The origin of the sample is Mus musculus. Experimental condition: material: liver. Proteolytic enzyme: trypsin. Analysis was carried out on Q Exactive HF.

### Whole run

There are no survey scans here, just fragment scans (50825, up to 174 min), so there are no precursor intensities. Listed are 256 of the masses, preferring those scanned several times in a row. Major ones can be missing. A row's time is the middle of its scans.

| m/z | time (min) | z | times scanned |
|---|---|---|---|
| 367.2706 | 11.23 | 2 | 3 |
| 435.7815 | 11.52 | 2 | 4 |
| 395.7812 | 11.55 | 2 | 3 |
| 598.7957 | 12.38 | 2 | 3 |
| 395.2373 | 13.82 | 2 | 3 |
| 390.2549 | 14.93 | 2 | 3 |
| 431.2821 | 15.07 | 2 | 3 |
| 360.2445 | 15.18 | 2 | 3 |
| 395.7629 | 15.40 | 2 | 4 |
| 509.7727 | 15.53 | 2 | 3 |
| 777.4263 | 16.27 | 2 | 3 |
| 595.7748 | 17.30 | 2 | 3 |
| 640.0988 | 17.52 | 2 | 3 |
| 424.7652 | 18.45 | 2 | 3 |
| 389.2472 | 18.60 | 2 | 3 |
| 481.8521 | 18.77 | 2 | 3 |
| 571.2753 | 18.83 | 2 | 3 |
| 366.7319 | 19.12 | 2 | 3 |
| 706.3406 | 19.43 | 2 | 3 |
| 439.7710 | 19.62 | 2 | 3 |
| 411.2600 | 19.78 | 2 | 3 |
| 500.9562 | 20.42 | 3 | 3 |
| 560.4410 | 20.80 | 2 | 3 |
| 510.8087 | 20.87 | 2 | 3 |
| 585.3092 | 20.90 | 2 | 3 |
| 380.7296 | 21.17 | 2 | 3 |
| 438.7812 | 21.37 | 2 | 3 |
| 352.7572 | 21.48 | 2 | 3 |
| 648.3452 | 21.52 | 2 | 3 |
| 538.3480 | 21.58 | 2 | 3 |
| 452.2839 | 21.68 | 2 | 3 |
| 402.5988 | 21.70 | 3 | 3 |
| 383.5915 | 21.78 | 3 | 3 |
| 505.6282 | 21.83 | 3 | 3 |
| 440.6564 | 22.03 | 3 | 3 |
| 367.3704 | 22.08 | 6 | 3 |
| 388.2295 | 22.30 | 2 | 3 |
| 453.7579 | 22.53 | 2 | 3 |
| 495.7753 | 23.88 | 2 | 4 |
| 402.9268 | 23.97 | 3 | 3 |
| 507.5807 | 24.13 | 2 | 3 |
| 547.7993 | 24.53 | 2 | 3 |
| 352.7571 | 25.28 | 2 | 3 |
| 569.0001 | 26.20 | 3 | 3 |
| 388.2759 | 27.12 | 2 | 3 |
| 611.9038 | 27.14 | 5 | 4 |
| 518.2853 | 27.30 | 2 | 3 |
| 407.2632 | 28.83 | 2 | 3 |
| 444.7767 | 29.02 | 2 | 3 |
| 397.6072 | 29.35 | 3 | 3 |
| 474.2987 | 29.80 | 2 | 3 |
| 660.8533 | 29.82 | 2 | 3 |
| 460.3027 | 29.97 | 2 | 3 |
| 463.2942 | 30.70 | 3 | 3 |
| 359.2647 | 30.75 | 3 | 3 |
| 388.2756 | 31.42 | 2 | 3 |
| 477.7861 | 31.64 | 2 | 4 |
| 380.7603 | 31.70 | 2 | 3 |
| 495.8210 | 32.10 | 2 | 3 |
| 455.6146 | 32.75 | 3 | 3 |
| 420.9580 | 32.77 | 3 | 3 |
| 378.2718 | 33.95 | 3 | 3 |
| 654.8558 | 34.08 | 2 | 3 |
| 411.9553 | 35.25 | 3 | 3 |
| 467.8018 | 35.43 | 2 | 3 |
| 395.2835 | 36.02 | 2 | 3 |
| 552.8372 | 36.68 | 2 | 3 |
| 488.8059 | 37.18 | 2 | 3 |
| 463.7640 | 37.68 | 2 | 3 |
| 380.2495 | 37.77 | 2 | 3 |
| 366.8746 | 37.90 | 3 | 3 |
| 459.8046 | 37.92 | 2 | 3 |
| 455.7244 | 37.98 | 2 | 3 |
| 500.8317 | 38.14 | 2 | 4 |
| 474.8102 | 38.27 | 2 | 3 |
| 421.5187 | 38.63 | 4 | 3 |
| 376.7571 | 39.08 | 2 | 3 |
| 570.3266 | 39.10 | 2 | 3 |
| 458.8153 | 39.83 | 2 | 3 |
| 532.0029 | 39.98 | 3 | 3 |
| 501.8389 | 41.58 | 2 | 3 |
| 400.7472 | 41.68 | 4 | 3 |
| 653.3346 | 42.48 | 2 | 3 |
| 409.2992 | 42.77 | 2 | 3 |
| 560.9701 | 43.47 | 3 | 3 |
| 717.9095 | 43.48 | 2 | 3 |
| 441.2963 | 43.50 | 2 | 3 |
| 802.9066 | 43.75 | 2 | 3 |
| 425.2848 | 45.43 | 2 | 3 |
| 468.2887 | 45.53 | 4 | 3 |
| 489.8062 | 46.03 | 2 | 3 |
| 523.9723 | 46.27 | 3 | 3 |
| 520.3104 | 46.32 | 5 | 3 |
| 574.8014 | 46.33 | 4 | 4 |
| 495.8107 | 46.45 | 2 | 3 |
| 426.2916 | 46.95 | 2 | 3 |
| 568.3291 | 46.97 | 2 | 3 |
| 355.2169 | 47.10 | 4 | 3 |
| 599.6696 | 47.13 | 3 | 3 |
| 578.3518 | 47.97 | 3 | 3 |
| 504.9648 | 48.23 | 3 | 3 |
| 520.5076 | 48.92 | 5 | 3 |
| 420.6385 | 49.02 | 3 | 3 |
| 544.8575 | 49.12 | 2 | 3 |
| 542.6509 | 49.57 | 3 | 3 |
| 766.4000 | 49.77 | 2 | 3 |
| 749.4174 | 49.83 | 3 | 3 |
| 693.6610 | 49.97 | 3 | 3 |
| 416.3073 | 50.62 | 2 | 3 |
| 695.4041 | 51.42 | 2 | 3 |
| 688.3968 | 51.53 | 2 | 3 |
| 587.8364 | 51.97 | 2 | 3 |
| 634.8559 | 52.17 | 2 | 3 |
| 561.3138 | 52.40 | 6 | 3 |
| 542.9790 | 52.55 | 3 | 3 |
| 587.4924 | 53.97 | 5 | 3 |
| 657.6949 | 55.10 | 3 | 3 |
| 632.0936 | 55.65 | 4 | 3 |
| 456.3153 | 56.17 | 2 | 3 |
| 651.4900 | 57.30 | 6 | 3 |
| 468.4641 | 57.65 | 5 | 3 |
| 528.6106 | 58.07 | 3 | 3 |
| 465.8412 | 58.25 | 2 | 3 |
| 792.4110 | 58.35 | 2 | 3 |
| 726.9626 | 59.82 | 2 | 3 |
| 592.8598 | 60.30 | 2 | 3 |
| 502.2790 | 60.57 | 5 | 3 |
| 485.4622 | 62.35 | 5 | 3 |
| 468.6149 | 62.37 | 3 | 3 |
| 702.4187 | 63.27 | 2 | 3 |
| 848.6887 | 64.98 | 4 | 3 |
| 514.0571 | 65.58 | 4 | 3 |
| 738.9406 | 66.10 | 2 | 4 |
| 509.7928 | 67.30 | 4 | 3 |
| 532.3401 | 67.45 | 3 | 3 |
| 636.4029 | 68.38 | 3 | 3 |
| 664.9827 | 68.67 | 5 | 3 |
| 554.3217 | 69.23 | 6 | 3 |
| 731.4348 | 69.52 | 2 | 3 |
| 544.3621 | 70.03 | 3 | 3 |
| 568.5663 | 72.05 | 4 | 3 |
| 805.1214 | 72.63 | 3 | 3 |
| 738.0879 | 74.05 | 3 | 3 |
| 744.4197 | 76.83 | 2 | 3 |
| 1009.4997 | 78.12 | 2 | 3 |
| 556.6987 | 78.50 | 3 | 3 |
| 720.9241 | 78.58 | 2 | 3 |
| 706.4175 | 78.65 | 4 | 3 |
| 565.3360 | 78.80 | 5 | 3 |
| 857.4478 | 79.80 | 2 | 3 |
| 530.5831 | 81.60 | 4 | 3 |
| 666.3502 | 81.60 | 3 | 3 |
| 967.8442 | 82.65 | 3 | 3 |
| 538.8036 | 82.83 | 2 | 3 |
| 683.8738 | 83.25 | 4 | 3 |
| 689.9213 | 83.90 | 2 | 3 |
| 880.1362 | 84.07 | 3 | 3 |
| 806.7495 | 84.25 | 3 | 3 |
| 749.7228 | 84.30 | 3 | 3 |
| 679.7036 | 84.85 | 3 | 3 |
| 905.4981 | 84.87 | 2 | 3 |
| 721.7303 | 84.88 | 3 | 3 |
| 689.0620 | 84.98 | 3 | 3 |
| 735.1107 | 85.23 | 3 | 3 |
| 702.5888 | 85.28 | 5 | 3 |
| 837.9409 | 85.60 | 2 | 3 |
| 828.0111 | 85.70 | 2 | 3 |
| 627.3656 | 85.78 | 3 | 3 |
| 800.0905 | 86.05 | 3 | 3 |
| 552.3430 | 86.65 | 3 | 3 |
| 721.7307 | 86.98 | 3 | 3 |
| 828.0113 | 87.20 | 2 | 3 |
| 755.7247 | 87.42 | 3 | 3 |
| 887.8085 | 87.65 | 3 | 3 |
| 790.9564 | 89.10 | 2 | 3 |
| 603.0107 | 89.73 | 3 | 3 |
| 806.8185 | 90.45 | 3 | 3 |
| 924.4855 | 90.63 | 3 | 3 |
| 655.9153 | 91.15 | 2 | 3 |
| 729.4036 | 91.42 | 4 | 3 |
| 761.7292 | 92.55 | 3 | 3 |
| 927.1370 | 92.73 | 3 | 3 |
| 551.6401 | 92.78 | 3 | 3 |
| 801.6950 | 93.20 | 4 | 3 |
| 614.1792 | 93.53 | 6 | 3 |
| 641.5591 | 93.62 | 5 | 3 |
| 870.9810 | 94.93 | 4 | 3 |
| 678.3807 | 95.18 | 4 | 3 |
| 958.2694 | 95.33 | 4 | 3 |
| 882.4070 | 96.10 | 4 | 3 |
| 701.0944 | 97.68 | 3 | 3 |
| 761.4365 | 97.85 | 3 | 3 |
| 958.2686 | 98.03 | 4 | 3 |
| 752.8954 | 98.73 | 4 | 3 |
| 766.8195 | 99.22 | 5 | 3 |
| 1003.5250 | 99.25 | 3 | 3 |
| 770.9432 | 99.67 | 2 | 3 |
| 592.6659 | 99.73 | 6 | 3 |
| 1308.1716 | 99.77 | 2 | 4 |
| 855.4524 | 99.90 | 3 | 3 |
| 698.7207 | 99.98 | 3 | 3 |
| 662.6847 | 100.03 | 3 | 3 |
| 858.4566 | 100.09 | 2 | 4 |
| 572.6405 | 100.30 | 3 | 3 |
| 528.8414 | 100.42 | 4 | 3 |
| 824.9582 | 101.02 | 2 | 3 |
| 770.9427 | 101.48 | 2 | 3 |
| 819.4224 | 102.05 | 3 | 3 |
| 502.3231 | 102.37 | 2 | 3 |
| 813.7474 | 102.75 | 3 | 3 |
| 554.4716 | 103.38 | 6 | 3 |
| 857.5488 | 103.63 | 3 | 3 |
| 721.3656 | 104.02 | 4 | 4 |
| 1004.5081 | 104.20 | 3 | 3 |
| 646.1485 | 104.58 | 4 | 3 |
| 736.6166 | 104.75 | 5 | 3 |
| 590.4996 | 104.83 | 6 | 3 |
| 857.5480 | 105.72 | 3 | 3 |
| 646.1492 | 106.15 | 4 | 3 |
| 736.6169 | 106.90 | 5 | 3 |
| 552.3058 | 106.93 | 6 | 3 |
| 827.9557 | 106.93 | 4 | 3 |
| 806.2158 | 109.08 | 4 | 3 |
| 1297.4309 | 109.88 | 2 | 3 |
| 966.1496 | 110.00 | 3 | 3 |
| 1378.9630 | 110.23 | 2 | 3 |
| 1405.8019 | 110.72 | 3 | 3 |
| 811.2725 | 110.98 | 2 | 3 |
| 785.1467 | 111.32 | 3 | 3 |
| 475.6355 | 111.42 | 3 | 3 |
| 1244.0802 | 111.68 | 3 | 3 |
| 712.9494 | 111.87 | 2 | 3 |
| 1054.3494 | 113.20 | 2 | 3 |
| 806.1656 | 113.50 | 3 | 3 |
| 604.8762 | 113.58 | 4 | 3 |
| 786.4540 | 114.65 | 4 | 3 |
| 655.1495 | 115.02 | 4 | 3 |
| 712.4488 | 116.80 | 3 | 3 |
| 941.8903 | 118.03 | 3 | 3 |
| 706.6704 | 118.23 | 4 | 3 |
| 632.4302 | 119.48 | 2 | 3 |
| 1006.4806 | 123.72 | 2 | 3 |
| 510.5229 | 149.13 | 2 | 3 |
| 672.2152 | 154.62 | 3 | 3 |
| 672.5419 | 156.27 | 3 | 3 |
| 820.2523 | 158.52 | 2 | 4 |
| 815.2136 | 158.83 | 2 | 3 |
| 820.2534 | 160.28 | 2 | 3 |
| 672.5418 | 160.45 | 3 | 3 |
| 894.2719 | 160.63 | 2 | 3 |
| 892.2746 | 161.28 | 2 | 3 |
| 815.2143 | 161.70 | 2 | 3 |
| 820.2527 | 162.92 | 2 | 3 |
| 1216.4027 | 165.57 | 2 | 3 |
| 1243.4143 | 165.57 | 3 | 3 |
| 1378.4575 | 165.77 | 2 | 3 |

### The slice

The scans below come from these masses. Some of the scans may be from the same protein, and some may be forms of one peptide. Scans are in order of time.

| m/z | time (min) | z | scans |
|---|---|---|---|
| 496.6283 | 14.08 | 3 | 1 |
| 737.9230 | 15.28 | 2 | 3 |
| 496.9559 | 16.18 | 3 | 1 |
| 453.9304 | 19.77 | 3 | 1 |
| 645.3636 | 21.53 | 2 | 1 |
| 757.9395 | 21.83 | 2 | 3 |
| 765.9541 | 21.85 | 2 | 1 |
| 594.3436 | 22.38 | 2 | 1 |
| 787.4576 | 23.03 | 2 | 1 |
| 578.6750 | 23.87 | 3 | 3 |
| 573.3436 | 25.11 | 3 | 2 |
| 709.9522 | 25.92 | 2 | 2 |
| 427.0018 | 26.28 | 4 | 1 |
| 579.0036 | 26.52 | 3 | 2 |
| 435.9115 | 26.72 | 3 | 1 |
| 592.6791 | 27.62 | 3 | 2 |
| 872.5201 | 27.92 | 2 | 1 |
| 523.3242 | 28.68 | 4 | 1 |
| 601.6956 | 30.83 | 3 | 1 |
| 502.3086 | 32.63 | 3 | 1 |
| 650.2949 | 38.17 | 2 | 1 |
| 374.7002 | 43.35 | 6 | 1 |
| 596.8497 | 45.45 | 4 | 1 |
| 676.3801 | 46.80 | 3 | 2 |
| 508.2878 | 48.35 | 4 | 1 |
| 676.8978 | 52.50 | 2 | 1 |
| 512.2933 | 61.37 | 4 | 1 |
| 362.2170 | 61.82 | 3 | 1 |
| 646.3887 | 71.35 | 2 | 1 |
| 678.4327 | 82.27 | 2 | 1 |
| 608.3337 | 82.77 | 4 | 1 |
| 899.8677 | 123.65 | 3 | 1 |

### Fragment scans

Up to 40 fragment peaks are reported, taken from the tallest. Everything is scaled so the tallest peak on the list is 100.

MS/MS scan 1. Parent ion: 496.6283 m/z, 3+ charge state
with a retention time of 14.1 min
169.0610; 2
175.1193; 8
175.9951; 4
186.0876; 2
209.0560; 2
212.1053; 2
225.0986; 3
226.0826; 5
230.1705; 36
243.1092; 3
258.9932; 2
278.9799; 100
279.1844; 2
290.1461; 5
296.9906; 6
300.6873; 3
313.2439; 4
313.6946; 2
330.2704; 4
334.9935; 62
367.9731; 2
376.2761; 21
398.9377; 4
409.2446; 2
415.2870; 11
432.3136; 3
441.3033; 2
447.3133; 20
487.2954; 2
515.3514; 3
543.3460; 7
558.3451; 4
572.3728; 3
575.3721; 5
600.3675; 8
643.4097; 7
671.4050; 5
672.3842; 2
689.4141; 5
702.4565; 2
ID: K[TMT6plex]GQGAQNQAK[TMT6plex], probability 85% / [TMT6plex]-KGQGAQNQAK[TMT6plex], probability 15%
Fragment ions (best match): tag ion (230.1705); internal-GQG (243.1092); b4++ (300.6873); a1 (330.2704); y1 (376.2761); y5++ (409.2446); b2 (415.2870); y2 (447.3133); a3 (515.3514); b3 (543.3460); y3-NH3 (558.3451); a4 (572.3728); y3 (575.3721); b4 (600.3675); a5 (643.4097); b5 (671.4050); y4-NH3 (672.3842); y4 (689.4141)

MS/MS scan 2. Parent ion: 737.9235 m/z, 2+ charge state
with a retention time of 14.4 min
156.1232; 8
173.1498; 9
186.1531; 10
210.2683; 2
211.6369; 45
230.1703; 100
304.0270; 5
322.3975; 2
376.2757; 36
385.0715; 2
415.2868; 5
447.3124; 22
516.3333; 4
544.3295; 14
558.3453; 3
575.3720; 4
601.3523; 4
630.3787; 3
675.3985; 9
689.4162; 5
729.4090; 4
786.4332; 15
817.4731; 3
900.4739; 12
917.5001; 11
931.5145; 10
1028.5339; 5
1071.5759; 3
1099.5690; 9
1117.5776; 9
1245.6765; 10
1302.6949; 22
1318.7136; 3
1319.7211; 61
ID: K[TMT6plex]GEGGQNQAK[TMT6plex], probability 80% / [TMT6plex]-KGEGGQNQAK[TMT6plex], probability 20%
Fragment ions (best match): tag ion (230.1703); y1 (376.2757); b2 (415.2868); y2 (447.3124); a3 (516.3333); b3 (544.3295); y3-NH3 (558.3453); y3 (575.3720); b4 (601.3523); y4 (689.4162); precursor-NH3++ (729.4090); b6 (786.4332); y5 (817.4731); b7 (900.4739); y7 (931.5145); b8 (1028.5339); a9 (1071.5759); b9 (1099.5690); y9 (1117.5776)

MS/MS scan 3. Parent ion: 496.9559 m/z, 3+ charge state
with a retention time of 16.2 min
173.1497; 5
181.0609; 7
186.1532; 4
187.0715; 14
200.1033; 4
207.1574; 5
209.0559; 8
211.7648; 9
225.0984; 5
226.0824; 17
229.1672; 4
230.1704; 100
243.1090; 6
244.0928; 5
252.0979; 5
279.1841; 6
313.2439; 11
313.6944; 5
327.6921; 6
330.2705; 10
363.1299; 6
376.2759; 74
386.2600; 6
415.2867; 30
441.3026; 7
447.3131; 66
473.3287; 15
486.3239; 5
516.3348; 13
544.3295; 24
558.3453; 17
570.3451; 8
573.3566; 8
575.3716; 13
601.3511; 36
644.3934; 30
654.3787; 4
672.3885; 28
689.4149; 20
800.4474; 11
ID: K[TMT6plex]GEGAQNQAK[TMT6plex], probability 98%
Fragment ions: internal-GE (187.0715); internal-AQ (200.1033); internal-GEG-H2O (226.0824); tag ion (230.1704); internal-QN (243.1090); internal-GEG (244.0928); b5-H2O++ (327.6921); a1 (330.2705); y1 (376.2759); b2 (415.2867); y2 (447.3131); a3 (516.3348); b3 (544.3295); y3-NH3 (558.3453); a4 (573.3566); y3 (575.3716); b4 (601.3511); a5 (644.3934); b5-H2O (654.3787); b5 (672.3885); y4 (689.4149); b6 (800.4474)

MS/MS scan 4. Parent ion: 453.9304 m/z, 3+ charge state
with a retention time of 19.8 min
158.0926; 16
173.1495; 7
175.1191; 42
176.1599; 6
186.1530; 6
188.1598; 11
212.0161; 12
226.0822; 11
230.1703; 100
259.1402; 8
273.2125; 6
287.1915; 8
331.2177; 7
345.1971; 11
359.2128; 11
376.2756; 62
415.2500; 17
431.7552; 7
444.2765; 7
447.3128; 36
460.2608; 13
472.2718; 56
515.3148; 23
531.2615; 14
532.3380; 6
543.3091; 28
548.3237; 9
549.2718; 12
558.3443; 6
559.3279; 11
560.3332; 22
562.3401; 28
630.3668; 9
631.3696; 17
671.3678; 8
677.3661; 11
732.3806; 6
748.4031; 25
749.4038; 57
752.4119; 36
Compared with scan 1, this peptide measures about 128.09 Da lighter. Recurring here: that scan's y1 and y2. Moved by the same mass: that scan's b2 to 287.1915 (b1 here), b3 to 415.2500 (b2 here), b4 to 472.2718 (b3 here), b5 to 543.3091 (b4 here).
ID: [TMT6plex]-GQGAQNQAK[TMT6plex], probability 99%
Fragment ions: tag ion (230.1703); b1 (287.1915); y1 (376.2756); b2 (415.2500); a3 (444.2765); y2 (447.3128); b3 (472.2718); a4 (515.3148); b4 (543.3091); y3-NH3 (558.3443); b5 (671.3678)

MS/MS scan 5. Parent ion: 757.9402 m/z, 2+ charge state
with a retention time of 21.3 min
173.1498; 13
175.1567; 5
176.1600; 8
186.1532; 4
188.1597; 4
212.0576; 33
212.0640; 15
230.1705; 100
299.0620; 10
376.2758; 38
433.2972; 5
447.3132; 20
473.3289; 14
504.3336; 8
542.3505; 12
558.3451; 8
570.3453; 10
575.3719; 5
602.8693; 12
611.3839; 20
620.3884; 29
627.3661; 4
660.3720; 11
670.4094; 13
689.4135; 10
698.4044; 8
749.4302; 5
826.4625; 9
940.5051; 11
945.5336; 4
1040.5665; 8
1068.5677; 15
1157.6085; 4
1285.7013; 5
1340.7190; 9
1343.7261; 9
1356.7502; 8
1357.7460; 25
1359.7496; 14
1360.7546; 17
ID: [TMT6plex]-KGEGPQNQAK[TMT6plex], probability 65% / K[TMT6plex]GEGPQNQAK[TMT6plex], probability 25%
Fragment ions (best match): tag ion (230.1705); y1 (376.2758); y2 (447.3132); y3-NH3 (558.3451); y3 (575.3719); a5 (670.4094); y4 (689.4135); b5 (698.4044); precursor-NH3++ (749.4302); b6 (826.4625); b7 (940.5051); a8 (1040.5665); b8 (1068.5677); y9 (1157.6085)

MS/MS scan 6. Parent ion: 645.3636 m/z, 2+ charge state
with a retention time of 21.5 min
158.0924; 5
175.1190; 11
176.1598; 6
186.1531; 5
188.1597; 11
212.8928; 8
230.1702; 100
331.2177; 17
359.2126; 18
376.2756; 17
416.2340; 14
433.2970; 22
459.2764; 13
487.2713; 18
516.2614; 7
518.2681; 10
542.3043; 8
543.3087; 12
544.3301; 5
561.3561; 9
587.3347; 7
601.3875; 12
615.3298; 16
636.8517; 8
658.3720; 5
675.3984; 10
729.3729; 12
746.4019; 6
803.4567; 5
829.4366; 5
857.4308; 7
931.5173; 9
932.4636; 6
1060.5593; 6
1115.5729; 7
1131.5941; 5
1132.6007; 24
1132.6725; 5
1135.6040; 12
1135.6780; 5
ID: [TMT6plex]-EGAQNQGK[TMT6plex], probability 99%
Fragment ions: tag ion (230.1702); a1 (331.2177); b1 (359.2126); y1 (376.2756); b2 (416.2340); y2 (433.2970); a3 (459.2764); b3 (487.2713); y3-NH3 (544.3301); y3 (561.3561); a4 (587.3347); b4 (615.3298); precursor-NH3++ (636.8517); y4-NH3 (658.3720); y4 (675.3984); b5 (729.3729); y5 (803.4567); a6 (829.4366); b6 (857.4308); y7 (931.5173)

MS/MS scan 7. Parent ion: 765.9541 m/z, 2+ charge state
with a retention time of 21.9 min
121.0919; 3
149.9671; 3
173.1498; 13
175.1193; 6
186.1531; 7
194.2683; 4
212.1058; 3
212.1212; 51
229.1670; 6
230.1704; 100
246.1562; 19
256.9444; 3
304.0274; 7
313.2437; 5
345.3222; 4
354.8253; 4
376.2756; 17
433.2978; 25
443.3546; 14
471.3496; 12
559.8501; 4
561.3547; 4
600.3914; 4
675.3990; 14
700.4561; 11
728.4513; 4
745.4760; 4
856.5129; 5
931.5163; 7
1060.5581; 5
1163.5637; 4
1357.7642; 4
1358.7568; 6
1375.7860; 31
Relative to scan 6, this peptide measures about 241.18 Da heavier. The peaks in common include that scan's y1, y2, y3, y4 and y7. Shifted by that mass: that scan's b1 to 600.3914 (b3 here), b3 to 728.4513 (b5 here), b4 to 856.5129 (b6 here).
ID: K[TMT6plex]IEGAQNQGK[TMT6plex], probability 90%
Fragment ions: tag ion (230.1704); y1 (376.2756); y2 (433.2978); a2 (443.3546); b2 (471.3496); y3 (561.3547); b3 (600.3914); y4 (675.3990); a5 (700.4561); b5 (728.4513); b6 (856.5129); y7 (931.5163); y8 (1060.5581)

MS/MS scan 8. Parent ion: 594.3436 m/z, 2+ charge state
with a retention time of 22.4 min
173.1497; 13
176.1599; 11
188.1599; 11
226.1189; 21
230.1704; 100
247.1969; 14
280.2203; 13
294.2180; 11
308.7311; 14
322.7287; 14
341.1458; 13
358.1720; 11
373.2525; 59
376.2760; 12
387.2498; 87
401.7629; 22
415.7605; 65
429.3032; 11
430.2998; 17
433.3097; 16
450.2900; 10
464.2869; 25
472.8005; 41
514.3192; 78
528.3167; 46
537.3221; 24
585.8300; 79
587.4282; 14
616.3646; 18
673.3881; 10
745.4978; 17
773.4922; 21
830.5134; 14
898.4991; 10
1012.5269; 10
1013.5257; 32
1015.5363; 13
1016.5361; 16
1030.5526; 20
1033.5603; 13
ID: [TMT6plex]-K[TMT6plex]GEGPQN, probability 98%
Fragment ions: tag ion (230.1704); y3-NH3 (341.1458); y3 (358.1720); b4++ (415.7605); b5++ (464.2869); b6++ (528.3167); precursor-NH3++ (585.8300); b1 (587.4282); a3 (745.4978); b3 (773.4922); b4 (830.5134)

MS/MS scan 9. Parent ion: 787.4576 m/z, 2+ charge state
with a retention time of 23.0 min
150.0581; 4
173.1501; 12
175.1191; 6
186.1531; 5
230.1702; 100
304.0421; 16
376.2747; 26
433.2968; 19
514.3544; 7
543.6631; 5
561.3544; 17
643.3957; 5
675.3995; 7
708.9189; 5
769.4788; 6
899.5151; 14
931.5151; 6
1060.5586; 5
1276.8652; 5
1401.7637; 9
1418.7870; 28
ID: [TMT6plex]-KGVEGAQNQGK[TMT6plex], probability 50% / K[TMT6plex]GVEGAQNQGK[TMT6plex], probability 45%
Fragment ions (best match): tag ion (230.1702); y1 (376.2747); y2 (433.2968); b3 (514.3544); y3 (561.3544); b4 (643.3957); y4 (675.3995); b7 (899.5151); y7 (931.5151); y8 (1060.5586)

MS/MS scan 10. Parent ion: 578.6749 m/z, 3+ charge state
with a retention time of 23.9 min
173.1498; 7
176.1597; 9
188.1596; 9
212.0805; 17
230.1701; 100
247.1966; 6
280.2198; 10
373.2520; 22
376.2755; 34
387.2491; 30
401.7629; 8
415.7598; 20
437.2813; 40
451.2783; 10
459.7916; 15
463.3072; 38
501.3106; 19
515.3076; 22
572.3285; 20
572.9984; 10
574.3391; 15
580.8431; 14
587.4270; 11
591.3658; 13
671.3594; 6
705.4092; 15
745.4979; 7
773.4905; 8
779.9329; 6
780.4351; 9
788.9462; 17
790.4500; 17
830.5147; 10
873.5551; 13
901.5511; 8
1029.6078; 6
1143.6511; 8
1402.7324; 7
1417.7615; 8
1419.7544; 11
ID: [TMT6plex]-K[TMT6plex]GEGAQNQSK[TMT6plex], probability 99%
Fragment ions: tag ion (230.1701); y1 (376.2755); b3++ (387.2491); b4++ (415.7598); b5++ (451.2783); y2 (463.3072); b6++ (515.3076); b7++ (572.3285); precursor-NH3+++ (572.9984); y3-NH3 (574.3391); b1 (587.4270); y3 (591.3658); b9-NH3++ (671.3594); y4 (705.4092); a3 (745.4979); b3 (773.4905); b4 (830.5147); a5 (873.5551); b5 (901.5511); b6 (1029.6078); b7 (1143.6511)

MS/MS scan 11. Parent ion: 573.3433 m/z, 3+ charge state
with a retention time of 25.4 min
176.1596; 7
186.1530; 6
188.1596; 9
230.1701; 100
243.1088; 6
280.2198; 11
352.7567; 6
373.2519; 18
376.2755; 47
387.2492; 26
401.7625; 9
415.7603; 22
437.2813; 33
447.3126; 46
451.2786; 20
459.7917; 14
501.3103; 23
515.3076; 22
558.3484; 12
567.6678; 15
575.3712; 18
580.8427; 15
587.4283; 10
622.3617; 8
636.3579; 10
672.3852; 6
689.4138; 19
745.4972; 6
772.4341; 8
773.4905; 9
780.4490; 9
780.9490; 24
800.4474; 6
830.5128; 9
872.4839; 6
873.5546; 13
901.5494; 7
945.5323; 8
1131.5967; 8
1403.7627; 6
Against scan 3, the neutral mass is about 229.16 Da heavier. Recurring here: that scan's y1, y2, y3 and y4. Shifted by that mass: that scan's b3 to 773.4905, b4 to 830.5128, b5 to 901.5494.
ID: [TMT6plex]-K[TMT6plex]GEGAQNQAK[TMT6plex], probability 99%
Fragment ions: tag ion (230.1701); internal-QN (243.1088); y1 (376.2755); b3++ (387.2492); b4++ (415.7603); y2 (447.3126); b5++ (451.2786); b6++ (515.3076); y3-NH3 (558.3484); precursor-NH3+++ (567.6678); y3 (575.3712); b1 (587.4283); b8++ (636.3579); y4-NH3 (672.3852); y4 (689.4138); a3 (745.4972); b3 (773.4905); y5-NH3 (800.4474); b4 (830.5128); a5 (873.5546); b5 (901.5494); y7 (945.5323); y9 (1131.5967)

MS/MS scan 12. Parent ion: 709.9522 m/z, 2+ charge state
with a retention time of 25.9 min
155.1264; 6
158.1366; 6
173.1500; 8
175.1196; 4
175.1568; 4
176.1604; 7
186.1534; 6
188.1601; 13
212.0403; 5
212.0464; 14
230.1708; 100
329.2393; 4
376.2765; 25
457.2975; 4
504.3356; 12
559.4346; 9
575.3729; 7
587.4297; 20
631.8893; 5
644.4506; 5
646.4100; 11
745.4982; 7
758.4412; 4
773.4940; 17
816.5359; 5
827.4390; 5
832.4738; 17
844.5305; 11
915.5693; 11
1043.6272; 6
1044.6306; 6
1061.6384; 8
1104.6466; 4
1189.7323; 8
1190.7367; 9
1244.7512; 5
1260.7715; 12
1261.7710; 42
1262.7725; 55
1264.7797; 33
ID: [TMT6plex]-K[TMT6plex]GEAAQK[TMT6plex], probability 99%
Fragment ions: tag ion (230.1708); y1 (376.2765); y2 (504.3356); a1 (559.4346); y3 (575.3729); b1 (587.4297); b2 (644.4506); y4 (646.4100); a3 (745.4982); b3 (773.4940); a4 (816.5359); y6 (832.4738); b4 (844.5305); b5 (915.5693); b6 (1043.6272); b6 13C (1044.6306)

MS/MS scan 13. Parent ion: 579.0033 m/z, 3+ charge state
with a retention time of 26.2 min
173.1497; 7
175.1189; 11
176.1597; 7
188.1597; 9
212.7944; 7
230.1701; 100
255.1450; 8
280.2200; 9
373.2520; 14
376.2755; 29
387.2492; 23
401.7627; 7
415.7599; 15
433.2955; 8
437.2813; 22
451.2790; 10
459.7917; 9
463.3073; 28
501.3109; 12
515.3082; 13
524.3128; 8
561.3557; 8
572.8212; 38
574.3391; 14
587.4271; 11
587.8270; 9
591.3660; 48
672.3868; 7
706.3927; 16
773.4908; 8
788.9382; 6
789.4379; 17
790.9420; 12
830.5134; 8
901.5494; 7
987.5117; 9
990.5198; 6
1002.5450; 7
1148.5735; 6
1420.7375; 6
Compared with scan 10, the neutral mass is about 0.99 Da heavier. The peaks in common include that scan's b4, b4++, b5, b5++, b6++, y1, y2 and y3. Moved by the same mass, divided by the ion's charge: that scan's b7++ to 572.8212, y4 to 706.3927.
ID: [TMT6plex]-K[TMT6plex]GEGAQN[Deamidated]QSK[TMT6plex], probability 99%
Fragment ions: tag ion (230.1701); y1 (376.2755); b3++ (387.2492); b4++ (415.7599); b5++ (451.2790); y2 (463.3073); b6++ (515.3082); b7++ (572.8212); y3-NH3 (574.3391); b1 (587.4271); y3 (591.3660); y4 (706.3927); b3 (773.4908); b4 (830.5134); b5 (901.5494); y9 (1148.5735)

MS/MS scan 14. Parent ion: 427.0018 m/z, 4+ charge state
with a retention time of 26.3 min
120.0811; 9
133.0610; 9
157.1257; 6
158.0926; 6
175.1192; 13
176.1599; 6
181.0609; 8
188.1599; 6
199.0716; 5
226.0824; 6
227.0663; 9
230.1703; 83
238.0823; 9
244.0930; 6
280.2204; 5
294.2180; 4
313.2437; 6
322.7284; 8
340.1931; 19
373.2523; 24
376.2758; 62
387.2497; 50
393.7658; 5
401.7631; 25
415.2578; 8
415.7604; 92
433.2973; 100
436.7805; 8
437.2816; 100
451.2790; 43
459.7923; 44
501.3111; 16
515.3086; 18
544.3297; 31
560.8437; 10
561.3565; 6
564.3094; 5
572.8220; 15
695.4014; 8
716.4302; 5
Relative to scan 6, the neutral mass is about 415.27 Da heavier. Shared peaks include that scan's y1, y2 and y3.
ID: [TMT6plex]-K[TMT6plex]GEGAQN[Deamidated]QGK[TMT6plex], probability 98%
Fragment ions: tag ion (230.1703); internal-QN[Deamidated] (244.0930); b1++ (294.2180); b2++ (322.7284); y1 (376.2758); b3++ (387.2497); b4++ (415.7604); y2 (433.2973); b5++ (451.2790); b6++ (515.3086); y3-NH3 (544.3297); y3 (561.3565); b7-NH3++ (564.3094); b7++ (572.8220)

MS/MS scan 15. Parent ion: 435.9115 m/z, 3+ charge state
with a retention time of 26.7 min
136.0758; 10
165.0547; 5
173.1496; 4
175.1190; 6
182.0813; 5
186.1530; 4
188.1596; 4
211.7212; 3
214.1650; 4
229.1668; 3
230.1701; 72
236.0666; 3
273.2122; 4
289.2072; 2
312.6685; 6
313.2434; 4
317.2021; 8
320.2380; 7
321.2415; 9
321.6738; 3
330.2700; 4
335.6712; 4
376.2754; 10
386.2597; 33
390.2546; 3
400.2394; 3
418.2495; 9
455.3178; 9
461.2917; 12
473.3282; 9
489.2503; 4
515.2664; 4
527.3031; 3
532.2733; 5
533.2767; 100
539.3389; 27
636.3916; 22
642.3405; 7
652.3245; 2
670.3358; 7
ID: [TMT6plex]-STDHPK[TMT6plex]Y, probability 99%
Fragment ions: imm. Y (136.0758); y1 (182.0813); tag ion (230.1701); a1 (289.2072); b1 (317.2021); b4++ (335.6712); a2 (390.2546); b2-H2O (400.2394); b2 (418.2495); internal-PK[TMT6plex] (455.3178); b3-H2O (515.2664); b3 (533.2767); y2 (539.3389); y3 (636.3916); a4 (642.3405); b4-H2O (652.3245); b4 (670.3358)

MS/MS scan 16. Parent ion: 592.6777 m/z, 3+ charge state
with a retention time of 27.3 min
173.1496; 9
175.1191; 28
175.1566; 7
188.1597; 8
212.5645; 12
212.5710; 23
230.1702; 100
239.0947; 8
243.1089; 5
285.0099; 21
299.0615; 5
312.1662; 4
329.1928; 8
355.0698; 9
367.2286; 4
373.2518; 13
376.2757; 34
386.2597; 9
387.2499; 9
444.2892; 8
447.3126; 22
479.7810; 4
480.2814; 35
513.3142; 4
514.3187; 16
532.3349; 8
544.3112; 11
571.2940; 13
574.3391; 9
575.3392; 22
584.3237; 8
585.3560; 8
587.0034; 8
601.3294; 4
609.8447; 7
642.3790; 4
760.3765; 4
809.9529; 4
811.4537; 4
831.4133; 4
ID: [TMT6plex]-K[TMT6plex]GEAN[Deamidated]QNQAK[TMT6plex], probability 95%
Fragment ions: tag ion (230.1702); y1 (376.2757); b3++ (387.2499); y2 (447.3126); b5++ (480.2814); b6++ (544.3112); precursor-NH3+++ (587.0034); b7++ (601.3294)

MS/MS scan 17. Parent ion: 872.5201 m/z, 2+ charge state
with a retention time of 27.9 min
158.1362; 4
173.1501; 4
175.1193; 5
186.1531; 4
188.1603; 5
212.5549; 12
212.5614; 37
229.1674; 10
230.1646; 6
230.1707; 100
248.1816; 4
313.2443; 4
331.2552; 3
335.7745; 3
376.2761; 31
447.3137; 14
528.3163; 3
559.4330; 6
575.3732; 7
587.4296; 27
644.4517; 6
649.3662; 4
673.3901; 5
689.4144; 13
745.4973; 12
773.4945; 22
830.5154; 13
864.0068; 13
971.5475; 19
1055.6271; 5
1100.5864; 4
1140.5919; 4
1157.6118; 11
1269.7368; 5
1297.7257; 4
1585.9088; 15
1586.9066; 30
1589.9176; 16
Relative to scan 8, this peptide measures about 556.35 Da heavier. Shared peaks include that scan's b1, b3, b4 and b6++.
ID: [TMT6plex]-K[TMT6plex]GEGPQNQAK[TMT6plex], probability 99%
Fragment ions: tag ion (230.1707); y1 (376.2761); y2 (447.3137); b6++ (528.3163); a1 (559.4330); y3 (575.3732); b1 (587.4296); b2 (644.4517); b8++ (649.3662); y4 (689.4144); a3 (745.4973); b3 (773.4945); b4 (830.5154); precursor-NH3++ (864.0068); y7 (971.5475); b6 (1055.6271); y8 (1100.5864); y9-NH3 (1140.5919); y9 (1157.6118); a8 (1269.7368); b8 (1297.7257)

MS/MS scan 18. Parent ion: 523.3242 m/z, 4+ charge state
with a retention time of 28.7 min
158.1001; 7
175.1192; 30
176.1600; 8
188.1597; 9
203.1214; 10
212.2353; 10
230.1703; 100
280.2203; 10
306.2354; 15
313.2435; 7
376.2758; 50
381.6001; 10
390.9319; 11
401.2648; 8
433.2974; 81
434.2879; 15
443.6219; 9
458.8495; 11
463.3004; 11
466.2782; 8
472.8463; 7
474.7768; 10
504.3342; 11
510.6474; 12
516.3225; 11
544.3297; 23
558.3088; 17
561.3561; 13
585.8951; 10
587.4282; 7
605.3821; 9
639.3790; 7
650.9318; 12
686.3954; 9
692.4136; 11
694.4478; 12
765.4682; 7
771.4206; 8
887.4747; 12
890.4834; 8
ID: [TMT6plex]-K[TMT6plex]K[TMT6plex]PEGTSNQGK[TMT6plex], probability 99%
Fragment ions: tag ion (230.1703); y1 (376.2758); b4+++ (390.9319); y2 (433.2974); b6+++ (443.6219); b2++ (472.8463); b8+++ (510.6474); y3-NH3 (544.3297); y3 (561.3561); b4++ (585.8951); b1 (587.4282); b8++ (765.4682)

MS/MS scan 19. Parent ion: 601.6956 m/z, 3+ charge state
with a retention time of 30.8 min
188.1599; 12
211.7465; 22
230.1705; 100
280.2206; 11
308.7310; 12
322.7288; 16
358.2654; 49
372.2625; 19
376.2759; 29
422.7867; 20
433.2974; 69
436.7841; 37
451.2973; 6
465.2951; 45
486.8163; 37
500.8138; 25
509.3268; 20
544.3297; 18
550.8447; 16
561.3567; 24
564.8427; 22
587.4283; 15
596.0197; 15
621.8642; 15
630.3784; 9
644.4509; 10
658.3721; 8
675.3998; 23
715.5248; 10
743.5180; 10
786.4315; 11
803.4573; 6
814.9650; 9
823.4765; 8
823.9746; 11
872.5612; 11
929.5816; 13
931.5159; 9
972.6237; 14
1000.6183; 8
Against scan 6, the neutral mass is about 513.35 Da heavier. Shared peaks include that scan's y1, y2, y3, y4, y5 and y7. Moved by the same mass: that scan's b1 to 872.5612 (b4 here), b2 to 929.5816 (b5 here), b3 to 1000.6183 (b6 here).
ID: [TMT6plex]-K[TMT6plex]GVEGAQNQGK[TMT6plex], probability 99%
Fragment ions: tag ion (230.1705); b2++ (322.7288); y1-H2O (358.2654); b3++ (372.2625); y1 (376.2759); y2 (433.2974); b4++ (436.7841); b5++ (465.2951); b6++ (500.8138); y3-NH3 (544.3297); y3 (561.3567); b7++ (564.8427); b1 (587.4283); precursor-NH3+++ (596.0197); b8++ (621.8642); b2 (644.4509); y4-NH3 (658.3721); y4 (675.3998); a3 (715.5248); b3 (743.5180); y5-NH3 (786.4315); y5 (803.4573); b4 (872.5612); b5 (929.5816); y7 (931.5159); a6 (972.6237); b6 (1000.6183)

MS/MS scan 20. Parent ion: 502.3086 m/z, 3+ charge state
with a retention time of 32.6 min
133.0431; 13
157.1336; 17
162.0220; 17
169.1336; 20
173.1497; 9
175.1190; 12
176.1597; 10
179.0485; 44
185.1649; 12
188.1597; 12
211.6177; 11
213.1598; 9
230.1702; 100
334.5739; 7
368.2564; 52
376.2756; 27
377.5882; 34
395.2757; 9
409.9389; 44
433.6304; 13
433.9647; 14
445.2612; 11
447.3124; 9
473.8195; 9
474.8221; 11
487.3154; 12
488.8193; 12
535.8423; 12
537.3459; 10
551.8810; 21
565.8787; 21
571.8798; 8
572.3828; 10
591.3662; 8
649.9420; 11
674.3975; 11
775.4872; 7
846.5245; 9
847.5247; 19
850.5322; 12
ID: [TMT6plex]-K[TMT6plex]K[TMT6plex]GEPVC[Carbamidomethyl], probability 90%
Fragment ions: imm. C(cam) (133.0431); y1 (179.0485); tag ion (230.1702); b4++ (565.8787)

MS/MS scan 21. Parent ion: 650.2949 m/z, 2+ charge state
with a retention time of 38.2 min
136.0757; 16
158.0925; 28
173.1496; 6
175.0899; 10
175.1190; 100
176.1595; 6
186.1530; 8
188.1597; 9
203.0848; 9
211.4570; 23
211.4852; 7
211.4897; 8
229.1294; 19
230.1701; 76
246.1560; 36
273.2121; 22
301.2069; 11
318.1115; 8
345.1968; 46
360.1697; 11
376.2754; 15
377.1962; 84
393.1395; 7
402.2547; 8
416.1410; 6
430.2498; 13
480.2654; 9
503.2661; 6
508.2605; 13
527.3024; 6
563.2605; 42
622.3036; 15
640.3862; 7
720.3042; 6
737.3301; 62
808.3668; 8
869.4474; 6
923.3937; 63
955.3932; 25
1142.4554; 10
ID: [TMT6plex]-DYNDADMAR, probability 99%
Fragment ions: imm. Y (136.0757); y1-NH3 (158.0925); internal-MA-CO (175.0899); y1 (175.1190); internal-MA (203.0848); y2-NH3 (229.1294); tag ion (230.1701); y2 (246.1560); internal-ADM (318.1115); b1 (345.1968); y3-NH3 (360.1697); y3 (377.1962); internal-YND (393.1395); internal-NDAD (416.1410); a2 (480.2654); b2 (508.2605); y5 (563.2605); b3 (622.3036); b4-NH3 (720.3042); b4 (737.3301); b5 (808.3668); b6 (923.3937); y8 (955.3932)

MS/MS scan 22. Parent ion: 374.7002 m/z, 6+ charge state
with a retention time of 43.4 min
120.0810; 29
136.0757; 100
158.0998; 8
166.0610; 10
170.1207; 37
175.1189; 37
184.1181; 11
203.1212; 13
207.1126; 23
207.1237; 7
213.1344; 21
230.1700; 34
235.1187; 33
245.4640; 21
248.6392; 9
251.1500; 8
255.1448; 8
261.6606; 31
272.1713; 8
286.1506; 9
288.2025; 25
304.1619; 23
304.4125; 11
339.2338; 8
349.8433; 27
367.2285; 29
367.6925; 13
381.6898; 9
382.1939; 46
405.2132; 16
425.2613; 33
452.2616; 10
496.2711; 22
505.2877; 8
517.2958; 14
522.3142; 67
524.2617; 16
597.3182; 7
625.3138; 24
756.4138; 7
ID: [TMT6plex]-HEEHERPPFVAYPHLR, probability 99%
Fragment ions: imm. F (120.0810); imm. Y (136.0757); y1 (175.1189); b1++ (184.1181); internal-PH-CO (207.1237); y3++ (213.1344); tag ion (230.1700); internal-PH (235.1187); b2++ (248.6392); internal-HL (251.1500); y4++ (261.6606); internal-ER (286.1506); y2 (288.2025); a1 (339.2338); b6+++ (349.8433); b1 (367.2285); b4++ (381.6898); b7+++ (382.1939); y3 (425.2613); b2 (496.2711); y4-NH3 (505.2877); y4 (522.3142); b6++ (524.2617); a3 (597.3182); b3 (625.3138); y6 (756.4138)

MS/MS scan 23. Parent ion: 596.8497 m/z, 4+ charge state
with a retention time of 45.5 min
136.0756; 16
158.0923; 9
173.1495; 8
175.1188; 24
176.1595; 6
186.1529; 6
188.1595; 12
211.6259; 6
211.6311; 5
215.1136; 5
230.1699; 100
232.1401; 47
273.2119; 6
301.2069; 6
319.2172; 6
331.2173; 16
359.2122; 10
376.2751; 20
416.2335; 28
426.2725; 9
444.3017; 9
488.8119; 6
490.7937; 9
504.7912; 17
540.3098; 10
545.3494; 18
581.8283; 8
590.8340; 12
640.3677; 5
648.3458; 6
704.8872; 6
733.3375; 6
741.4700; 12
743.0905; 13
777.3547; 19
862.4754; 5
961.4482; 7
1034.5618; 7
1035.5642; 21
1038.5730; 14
ID: [TMT6plex]-EK[TMT6plex]YEATVEENK[TMT6plex]K[TMT6plex], probability 99%
Fragment ions: imm. Y (136.0756); tag ion (230.1699); a1 (331.2173); b1 (359.2122); y1 (376.2751); y4++ (488.8119); b4++ (504.7912); b5++ (540.3098); b6-H2O++ (581.8283); b6++ (590.8340); b7++ (640.3677); b8++ (704.8872)

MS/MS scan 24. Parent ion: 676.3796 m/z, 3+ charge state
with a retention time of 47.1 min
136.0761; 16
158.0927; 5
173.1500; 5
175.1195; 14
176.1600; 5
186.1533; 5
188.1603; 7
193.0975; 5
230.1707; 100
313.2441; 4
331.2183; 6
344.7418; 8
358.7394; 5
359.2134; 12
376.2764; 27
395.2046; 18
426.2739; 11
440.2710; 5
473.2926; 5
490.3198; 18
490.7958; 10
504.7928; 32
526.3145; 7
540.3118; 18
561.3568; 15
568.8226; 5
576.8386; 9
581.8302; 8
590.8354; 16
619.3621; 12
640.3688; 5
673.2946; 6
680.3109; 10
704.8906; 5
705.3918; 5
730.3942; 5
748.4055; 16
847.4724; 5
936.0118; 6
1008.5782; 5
Against scan 23, this peptide measures about 357.25 Da lighter. Shared peaks include scan 23's b1, b4++, b5++, b6++, b7++, b8++ and y1.
ID: [TMT6plex]-EK[TMT6plex]YEATVEENK[TMT6plex], probability 99%
Fragment ions: imm. Y (136.0761); tag ion (230.1707); a1 (331.2183); b2++ (358.7394); b1 (359.2134); y1 (376.2764); b3++ (440.2710); y2-NH3 (473.2926); y2 (490.3198); b4++ (504.7928); b5++ (540.3118); b6-H2O++ (581.8302); b6++ (590.8354); y3 (619.3621); b7++ (640.3688); b8++ (704.8906); b8++ 13C (705.3918); y4-H2O (730.3942); y4 (748.4055); y5 (847.4724); b4 (1008.5782)

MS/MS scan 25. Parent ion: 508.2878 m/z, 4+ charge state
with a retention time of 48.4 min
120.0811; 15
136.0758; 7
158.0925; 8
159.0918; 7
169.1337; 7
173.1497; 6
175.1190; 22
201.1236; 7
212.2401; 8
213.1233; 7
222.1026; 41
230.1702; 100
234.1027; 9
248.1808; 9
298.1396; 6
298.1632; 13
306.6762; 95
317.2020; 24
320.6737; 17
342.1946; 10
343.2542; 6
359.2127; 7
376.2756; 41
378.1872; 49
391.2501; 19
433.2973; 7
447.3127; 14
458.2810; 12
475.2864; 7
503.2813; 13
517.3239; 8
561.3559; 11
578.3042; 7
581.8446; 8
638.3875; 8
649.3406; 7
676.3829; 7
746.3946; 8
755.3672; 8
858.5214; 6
ID: [TMT6plex]-SWHDIEK[TMT6plex]DNAK[TMT6plex], probability 99%
Fragment ions: imm. W (159.0918); tag ion (230.1702); b1 (317.2020); b3++ (320.6737); y1 (376.2756); b4++ (378.1872); y2 (447.3127); a2 (475.2864); b2 (503.2813); y5++ (517.3239); y3 (561.3559); y6++ (581.8446); y7++ (638.3875); y4 (676.3829); b4 (755.3672)

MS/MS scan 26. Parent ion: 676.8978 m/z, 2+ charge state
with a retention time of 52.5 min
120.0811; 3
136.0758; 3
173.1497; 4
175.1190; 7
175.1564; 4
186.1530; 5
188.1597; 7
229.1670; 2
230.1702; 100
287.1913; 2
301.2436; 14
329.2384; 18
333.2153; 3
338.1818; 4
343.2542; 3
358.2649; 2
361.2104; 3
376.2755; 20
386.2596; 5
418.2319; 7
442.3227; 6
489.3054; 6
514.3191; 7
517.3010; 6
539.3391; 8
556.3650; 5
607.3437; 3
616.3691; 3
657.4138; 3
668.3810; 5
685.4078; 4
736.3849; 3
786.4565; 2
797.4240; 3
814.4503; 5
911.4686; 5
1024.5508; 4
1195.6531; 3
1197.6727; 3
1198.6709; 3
ID: [TMT6plex]-VINEEYK[TMT6plex], probability 99%
Fragment ions: imm. Y (136.0758); tag ion (230.1702); a1 (301.2436); b1 (329.2384); y1-H2O (358.2649); y1 (376.2755); b2 (442.3227); y2 (539.3391); b3 (556.3650); a4 (657.4138); y3 (668.3810); b4 (685.4078); a5 (786.4565); y4 (797.4240); b5 (814.4503); y5 (911.4686); y6 (1024.5508)

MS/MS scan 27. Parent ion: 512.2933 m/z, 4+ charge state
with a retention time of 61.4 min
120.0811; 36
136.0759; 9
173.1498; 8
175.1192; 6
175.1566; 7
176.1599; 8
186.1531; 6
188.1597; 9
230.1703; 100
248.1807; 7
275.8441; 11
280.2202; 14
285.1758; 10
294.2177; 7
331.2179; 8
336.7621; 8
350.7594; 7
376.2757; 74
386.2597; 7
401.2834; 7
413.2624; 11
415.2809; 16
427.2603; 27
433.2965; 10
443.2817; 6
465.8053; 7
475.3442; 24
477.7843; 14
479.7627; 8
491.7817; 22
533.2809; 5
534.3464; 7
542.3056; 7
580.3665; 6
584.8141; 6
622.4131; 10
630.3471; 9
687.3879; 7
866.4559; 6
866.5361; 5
ID: none found

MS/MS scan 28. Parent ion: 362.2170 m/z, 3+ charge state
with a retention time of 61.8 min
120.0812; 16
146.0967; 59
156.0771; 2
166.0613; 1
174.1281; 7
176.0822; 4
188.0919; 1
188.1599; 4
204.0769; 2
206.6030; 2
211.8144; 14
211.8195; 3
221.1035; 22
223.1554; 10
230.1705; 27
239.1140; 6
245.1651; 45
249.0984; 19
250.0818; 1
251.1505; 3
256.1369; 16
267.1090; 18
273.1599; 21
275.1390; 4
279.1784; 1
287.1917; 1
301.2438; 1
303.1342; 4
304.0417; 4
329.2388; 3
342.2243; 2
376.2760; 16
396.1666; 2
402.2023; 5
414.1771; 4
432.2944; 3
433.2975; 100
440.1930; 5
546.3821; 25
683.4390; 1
ID: not identified

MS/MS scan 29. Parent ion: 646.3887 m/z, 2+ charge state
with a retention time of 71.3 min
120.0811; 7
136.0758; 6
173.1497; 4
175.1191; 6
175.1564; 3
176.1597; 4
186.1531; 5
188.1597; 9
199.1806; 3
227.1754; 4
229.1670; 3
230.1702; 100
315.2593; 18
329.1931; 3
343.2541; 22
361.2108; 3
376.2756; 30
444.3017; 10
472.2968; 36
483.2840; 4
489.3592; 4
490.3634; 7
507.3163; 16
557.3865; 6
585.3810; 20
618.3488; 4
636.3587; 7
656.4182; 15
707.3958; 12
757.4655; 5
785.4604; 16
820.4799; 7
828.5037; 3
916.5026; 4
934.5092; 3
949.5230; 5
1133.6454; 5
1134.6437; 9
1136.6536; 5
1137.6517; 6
ID: [TMT6plex]-LELAEMK[TMT6plex], probability 99%
Fragment ions: tag ion (230.1702); a1 (315.2593); b1 (343.2541); y1 (376.2756); a2 (444.3017); b2 (472.2968); y2 (507.3163); a3 (557.3865); b3 (585.3810); y3-H2O (618.3488); y3 (636.3587); b4 (656.4182); y4 (707.3958); a5 (757.4655); b5 (785.4604); y5 (820.4799); b6 (916.5026); y6 (949.5230)

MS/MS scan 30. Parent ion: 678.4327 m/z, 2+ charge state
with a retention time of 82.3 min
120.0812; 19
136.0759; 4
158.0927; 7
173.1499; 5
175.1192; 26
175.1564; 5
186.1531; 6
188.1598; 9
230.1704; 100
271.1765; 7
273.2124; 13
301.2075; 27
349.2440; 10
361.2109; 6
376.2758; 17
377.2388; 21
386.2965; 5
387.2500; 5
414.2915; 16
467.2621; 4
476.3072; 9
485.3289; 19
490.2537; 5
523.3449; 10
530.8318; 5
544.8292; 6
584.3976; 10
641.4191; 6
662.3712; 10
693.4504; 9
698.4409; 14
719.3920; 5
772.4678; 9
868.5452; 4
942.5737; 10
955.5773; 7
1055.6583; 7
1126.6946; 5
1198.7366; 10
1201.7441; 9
ID: [TMT6plex]-ALAVGGLGSIIR, probability 99%
Fragment ions: y1-NH3 (158.0927); y1 (175.1192); tag ion (230.1704); y2-NH3 (271.1765); a1 (273.2124); b1 (301.2075); a2 (386.2965); b2 (414.2915); b3 (485.3289); b4 (584.3976); b5 (641.4191); b6 (698.4409); y8 (772.4678); b8 (868.5452); y10 (942.5737); b9 (955.5773); y11 (1055.6583)

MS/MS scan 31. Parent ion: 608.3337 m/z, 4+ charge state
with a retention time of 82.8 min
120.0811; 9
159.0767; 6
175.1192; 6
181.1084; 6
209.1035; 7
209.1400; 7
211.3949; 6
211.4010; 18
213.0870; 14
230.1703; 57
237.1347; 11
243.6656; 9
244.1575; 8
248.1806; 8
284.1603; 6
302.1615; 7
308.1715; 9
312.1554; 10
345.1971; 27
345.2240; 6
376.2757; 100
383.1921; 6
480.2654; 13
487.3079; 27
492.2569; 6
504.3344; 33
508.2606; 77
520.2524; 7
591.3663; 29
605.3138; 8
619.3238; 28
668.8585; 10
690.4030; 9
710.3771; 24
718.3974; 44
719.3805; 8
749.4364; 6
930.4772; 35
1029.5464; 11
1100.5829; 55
ID: [TMT6plex]-DYPLPDVAHVTMLSASQK[TMT6plex], probability 99%
Fragment ions: internal-SA (159.0767); internal-AH-CO (181.1084); internal-AH (209.1035); internal-HV-CO (209.1400); internal-PD (213.0870); tag ion (230.1703); internal-HV (237.1347); y2-NH3++ (244.1575); internal-VAH (308.1715); internal-PDV (312.1554); b1 (345.1971); y1 (376.2757); internal-PDVA (383.1921); a2 (480.2654); y2-NH3 (487.3079); y2 (504.3344); b2 (508.2606); internal-PDVAH (520.2524); y3 (591.3663); b3 (605.3138); b9++ (619.3238); b10++ (668.8585); a4 (690.4030); b11-H2O++ (710.3771); b4 (718.3974); b11++ (719.3805); y5 (749.4364); b6 (930.4772); b7 (1029.5464); b8 (1100.5829)

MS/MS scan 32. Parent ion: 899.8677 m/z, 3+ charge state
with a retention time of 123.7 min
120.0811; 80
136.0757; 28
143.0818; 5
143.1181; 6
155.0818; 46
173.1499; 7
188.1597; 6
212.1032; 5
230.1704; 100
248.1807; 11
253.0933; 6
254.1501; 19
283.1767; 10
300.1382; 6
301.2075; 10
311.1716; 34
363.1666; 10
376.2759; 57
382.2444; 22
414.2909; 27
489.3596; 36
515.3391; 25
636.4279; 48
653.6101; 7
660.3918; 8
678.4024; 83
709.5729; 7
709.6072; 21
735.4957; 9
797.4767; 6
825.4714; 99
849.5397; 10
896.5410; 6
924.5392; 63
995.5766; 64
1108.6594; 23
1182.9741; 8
ID: [TMT6plex]-ALTYFVALPGVGVSMLNVFLK[TMT6plex], probability 99%
Fragment ions: imm. F (120.0811); imm. Y (136.0757); internal-PG (155.0818); tag ion (230.1704); internal-PGV (254.1501); b1 (301.2075); internal-PGVG (311.1716); y1 (376.2759); b2 (414.2909); y2 (489.3596); b3 (515.3391); y3 (636.4279); b4-H2O (660.3918); b4 (678.4024); y4 (735.4957); a5 (797.4767); b5 (825.4714); y5 (849.5397); a6 (896.5410); b6 (924.5392); b7 (995.5766); b8 (1108.6594)

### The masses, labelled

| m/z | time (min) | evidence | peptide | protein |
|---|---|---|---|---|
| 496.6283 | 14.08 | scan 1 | K[TMT6plex]GQGAQNQAK[TMT6plex] (site uncertain) | Rrbp1 |
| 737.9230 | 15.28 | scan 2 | K[TMT6plex]GEGGQNQAK[TMT6plex] (site uncertain) | Rrbp1 |
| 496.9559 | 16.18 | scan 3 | K[TMT6plex]GEGAQNQAK[TMT6plex] | Rrbp1 |
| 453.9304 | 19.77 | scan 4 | [TMT6plex]-GQGAQNQAK[TMT6plex] | Rrbp1 |
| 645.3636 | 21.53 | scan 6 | [TMT6plex]-EGAQNQGK[TMT6plex] | Rrbp1 |
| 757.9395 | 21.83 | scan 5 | [TMT6plex]-KGEGPQNQAK[TMT6plex] (site uncertain) | Rrbp1 |
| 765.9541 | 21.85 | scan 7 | K[TMT6plex]IEGAQNQGK[TMT6plex] | Rrbp1 |
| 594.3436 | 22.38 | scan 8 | [TMT6plex]-K[TMT6plex]GEGPQN | Rrbp1 |
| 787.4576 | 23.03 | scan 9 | [TMT6plex]-KGVEGAQNQGK[TMT6plex] (site uncertain) | Rrbp1 |
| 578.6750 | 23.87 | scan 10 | [TMT6plex]-K[TMT6plex]GEGAQNQSK[TMT6plex] | Rrbp1 |
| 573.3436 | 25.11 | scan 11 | [TMT6plex]-K[TMT6plex]GEGAQNQAK[TMT6plex] | Rrbp1 |
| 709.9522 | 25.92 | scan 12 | [TMT6plex]-K[TMT6plex]GEAAQK[TMT6plex] | Rrbp1 |
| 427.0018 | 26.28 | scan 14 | [TMT6plex]-K[TMT6plex]GEGAQN[Deamidated]QGK[TMT6plex] | Rrbp1 |
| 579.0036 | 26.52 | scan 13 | [TMT6plex]-K[TMT6plex]GEGAQN[Deamidated]QSK[TMT6plex] | Rrbp1 |
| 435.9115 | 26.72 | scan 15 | [TMT6plex]-STDHPK[TMT6plex]Y | H1-0 |
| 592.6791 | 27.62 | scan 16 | [TMT6plex]-K[TMT6plex]GEAN[Deamidated]QNQAK[TMT6plex] | Rrbp1 |
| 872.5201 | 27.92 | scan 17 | [TMT6plex]-K[TMT6plex]GEGPQNQAK[TMT6plex] | Rrbp1 |
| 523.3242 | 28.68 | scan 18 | [TMT6plex]-K[TMT6plex]K[TMT6plex]PEGTSNQGK[TMT6plex] | Rrbp1 |
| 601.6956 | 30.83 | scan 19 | [TMT6plex]-K[TMT6plex]GVEGAQNQGK[TMT6plex] | Rrbp1 |
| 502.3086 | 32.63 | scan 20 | [TMT6plex]-K[TMT6plex]K[TMT6plex]GEPVC[Carbamidomethyl] | a variant or close relative of Rrbp1 |
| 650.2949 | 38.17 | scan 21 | [TMT6plex]-DYNDADMAR | Mesd |
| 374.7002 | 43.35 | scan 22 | [TMT6plex]-HEEHERPPFVAYPHLR | Cox6a1 |
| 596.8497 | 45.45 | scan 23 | [TMT6plex]-EK[TMT6plex]YEATVEENK[TMT6plex]K[TMT6plex] | Mycbp |
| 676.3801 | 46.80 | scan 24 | [TMT6plex]-EK[TMT6plex]YEATVEENK[TMT6plex] | Mycbp |
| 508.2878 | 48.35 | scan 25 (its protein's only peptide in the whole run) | [TMT6plex]-SWHDIEK[TMT6plex]DNAK[TMT6plex] | Sec23a (rests on one peptide) |
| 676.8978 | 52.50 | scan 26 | [TMT6plex]-VINEEYK[TMT6plex] | Rbbp4 (or a close relative) |
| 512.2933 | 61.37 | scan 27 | unknown | - |
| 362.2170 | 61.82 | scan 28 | unknown | - |
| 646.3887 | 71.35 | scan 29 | [TMT6plex]-LELAEMK[TMT6plex] | Mycbp |
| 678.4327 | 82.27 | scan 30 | [TMT6plex]-ALAVGGLGSIIR | Arpc5l |
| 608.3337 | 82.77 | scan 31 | [TMT6plex]-DYPLPDVAHVTMLSASQK[TMT6plex] | Cox4i1 |
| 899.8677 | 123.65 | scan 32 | [TMT6plex]-ALTYFVALPGVGVSMLNVFLK[TMT6plex] | Cox6a1 |

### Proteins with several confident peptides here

- Scans 1, 2, 3, 4, 5, 6, 7, 8, 9, 10, 11, 12, 13, 14, 16, 17, 18, 19 and 20: 15 peptides of Ribosome-binding protein 1 (Rrbp1, Q99PL5) or of its close relatives.
- Scans 22 and 32: 2 peptides of Cytochrome c oxidase subunit 6A1, mitochondrial (Cox6a1, P43024). These scans cover residues 42-62 and 65-80 of its 111 residues.
- Scans 23, 24 and 29: 3 peptides of c-Myc-binding protein (Mycbp, Q9EQS3). These scans cover residues 67-85 of its 103 residues.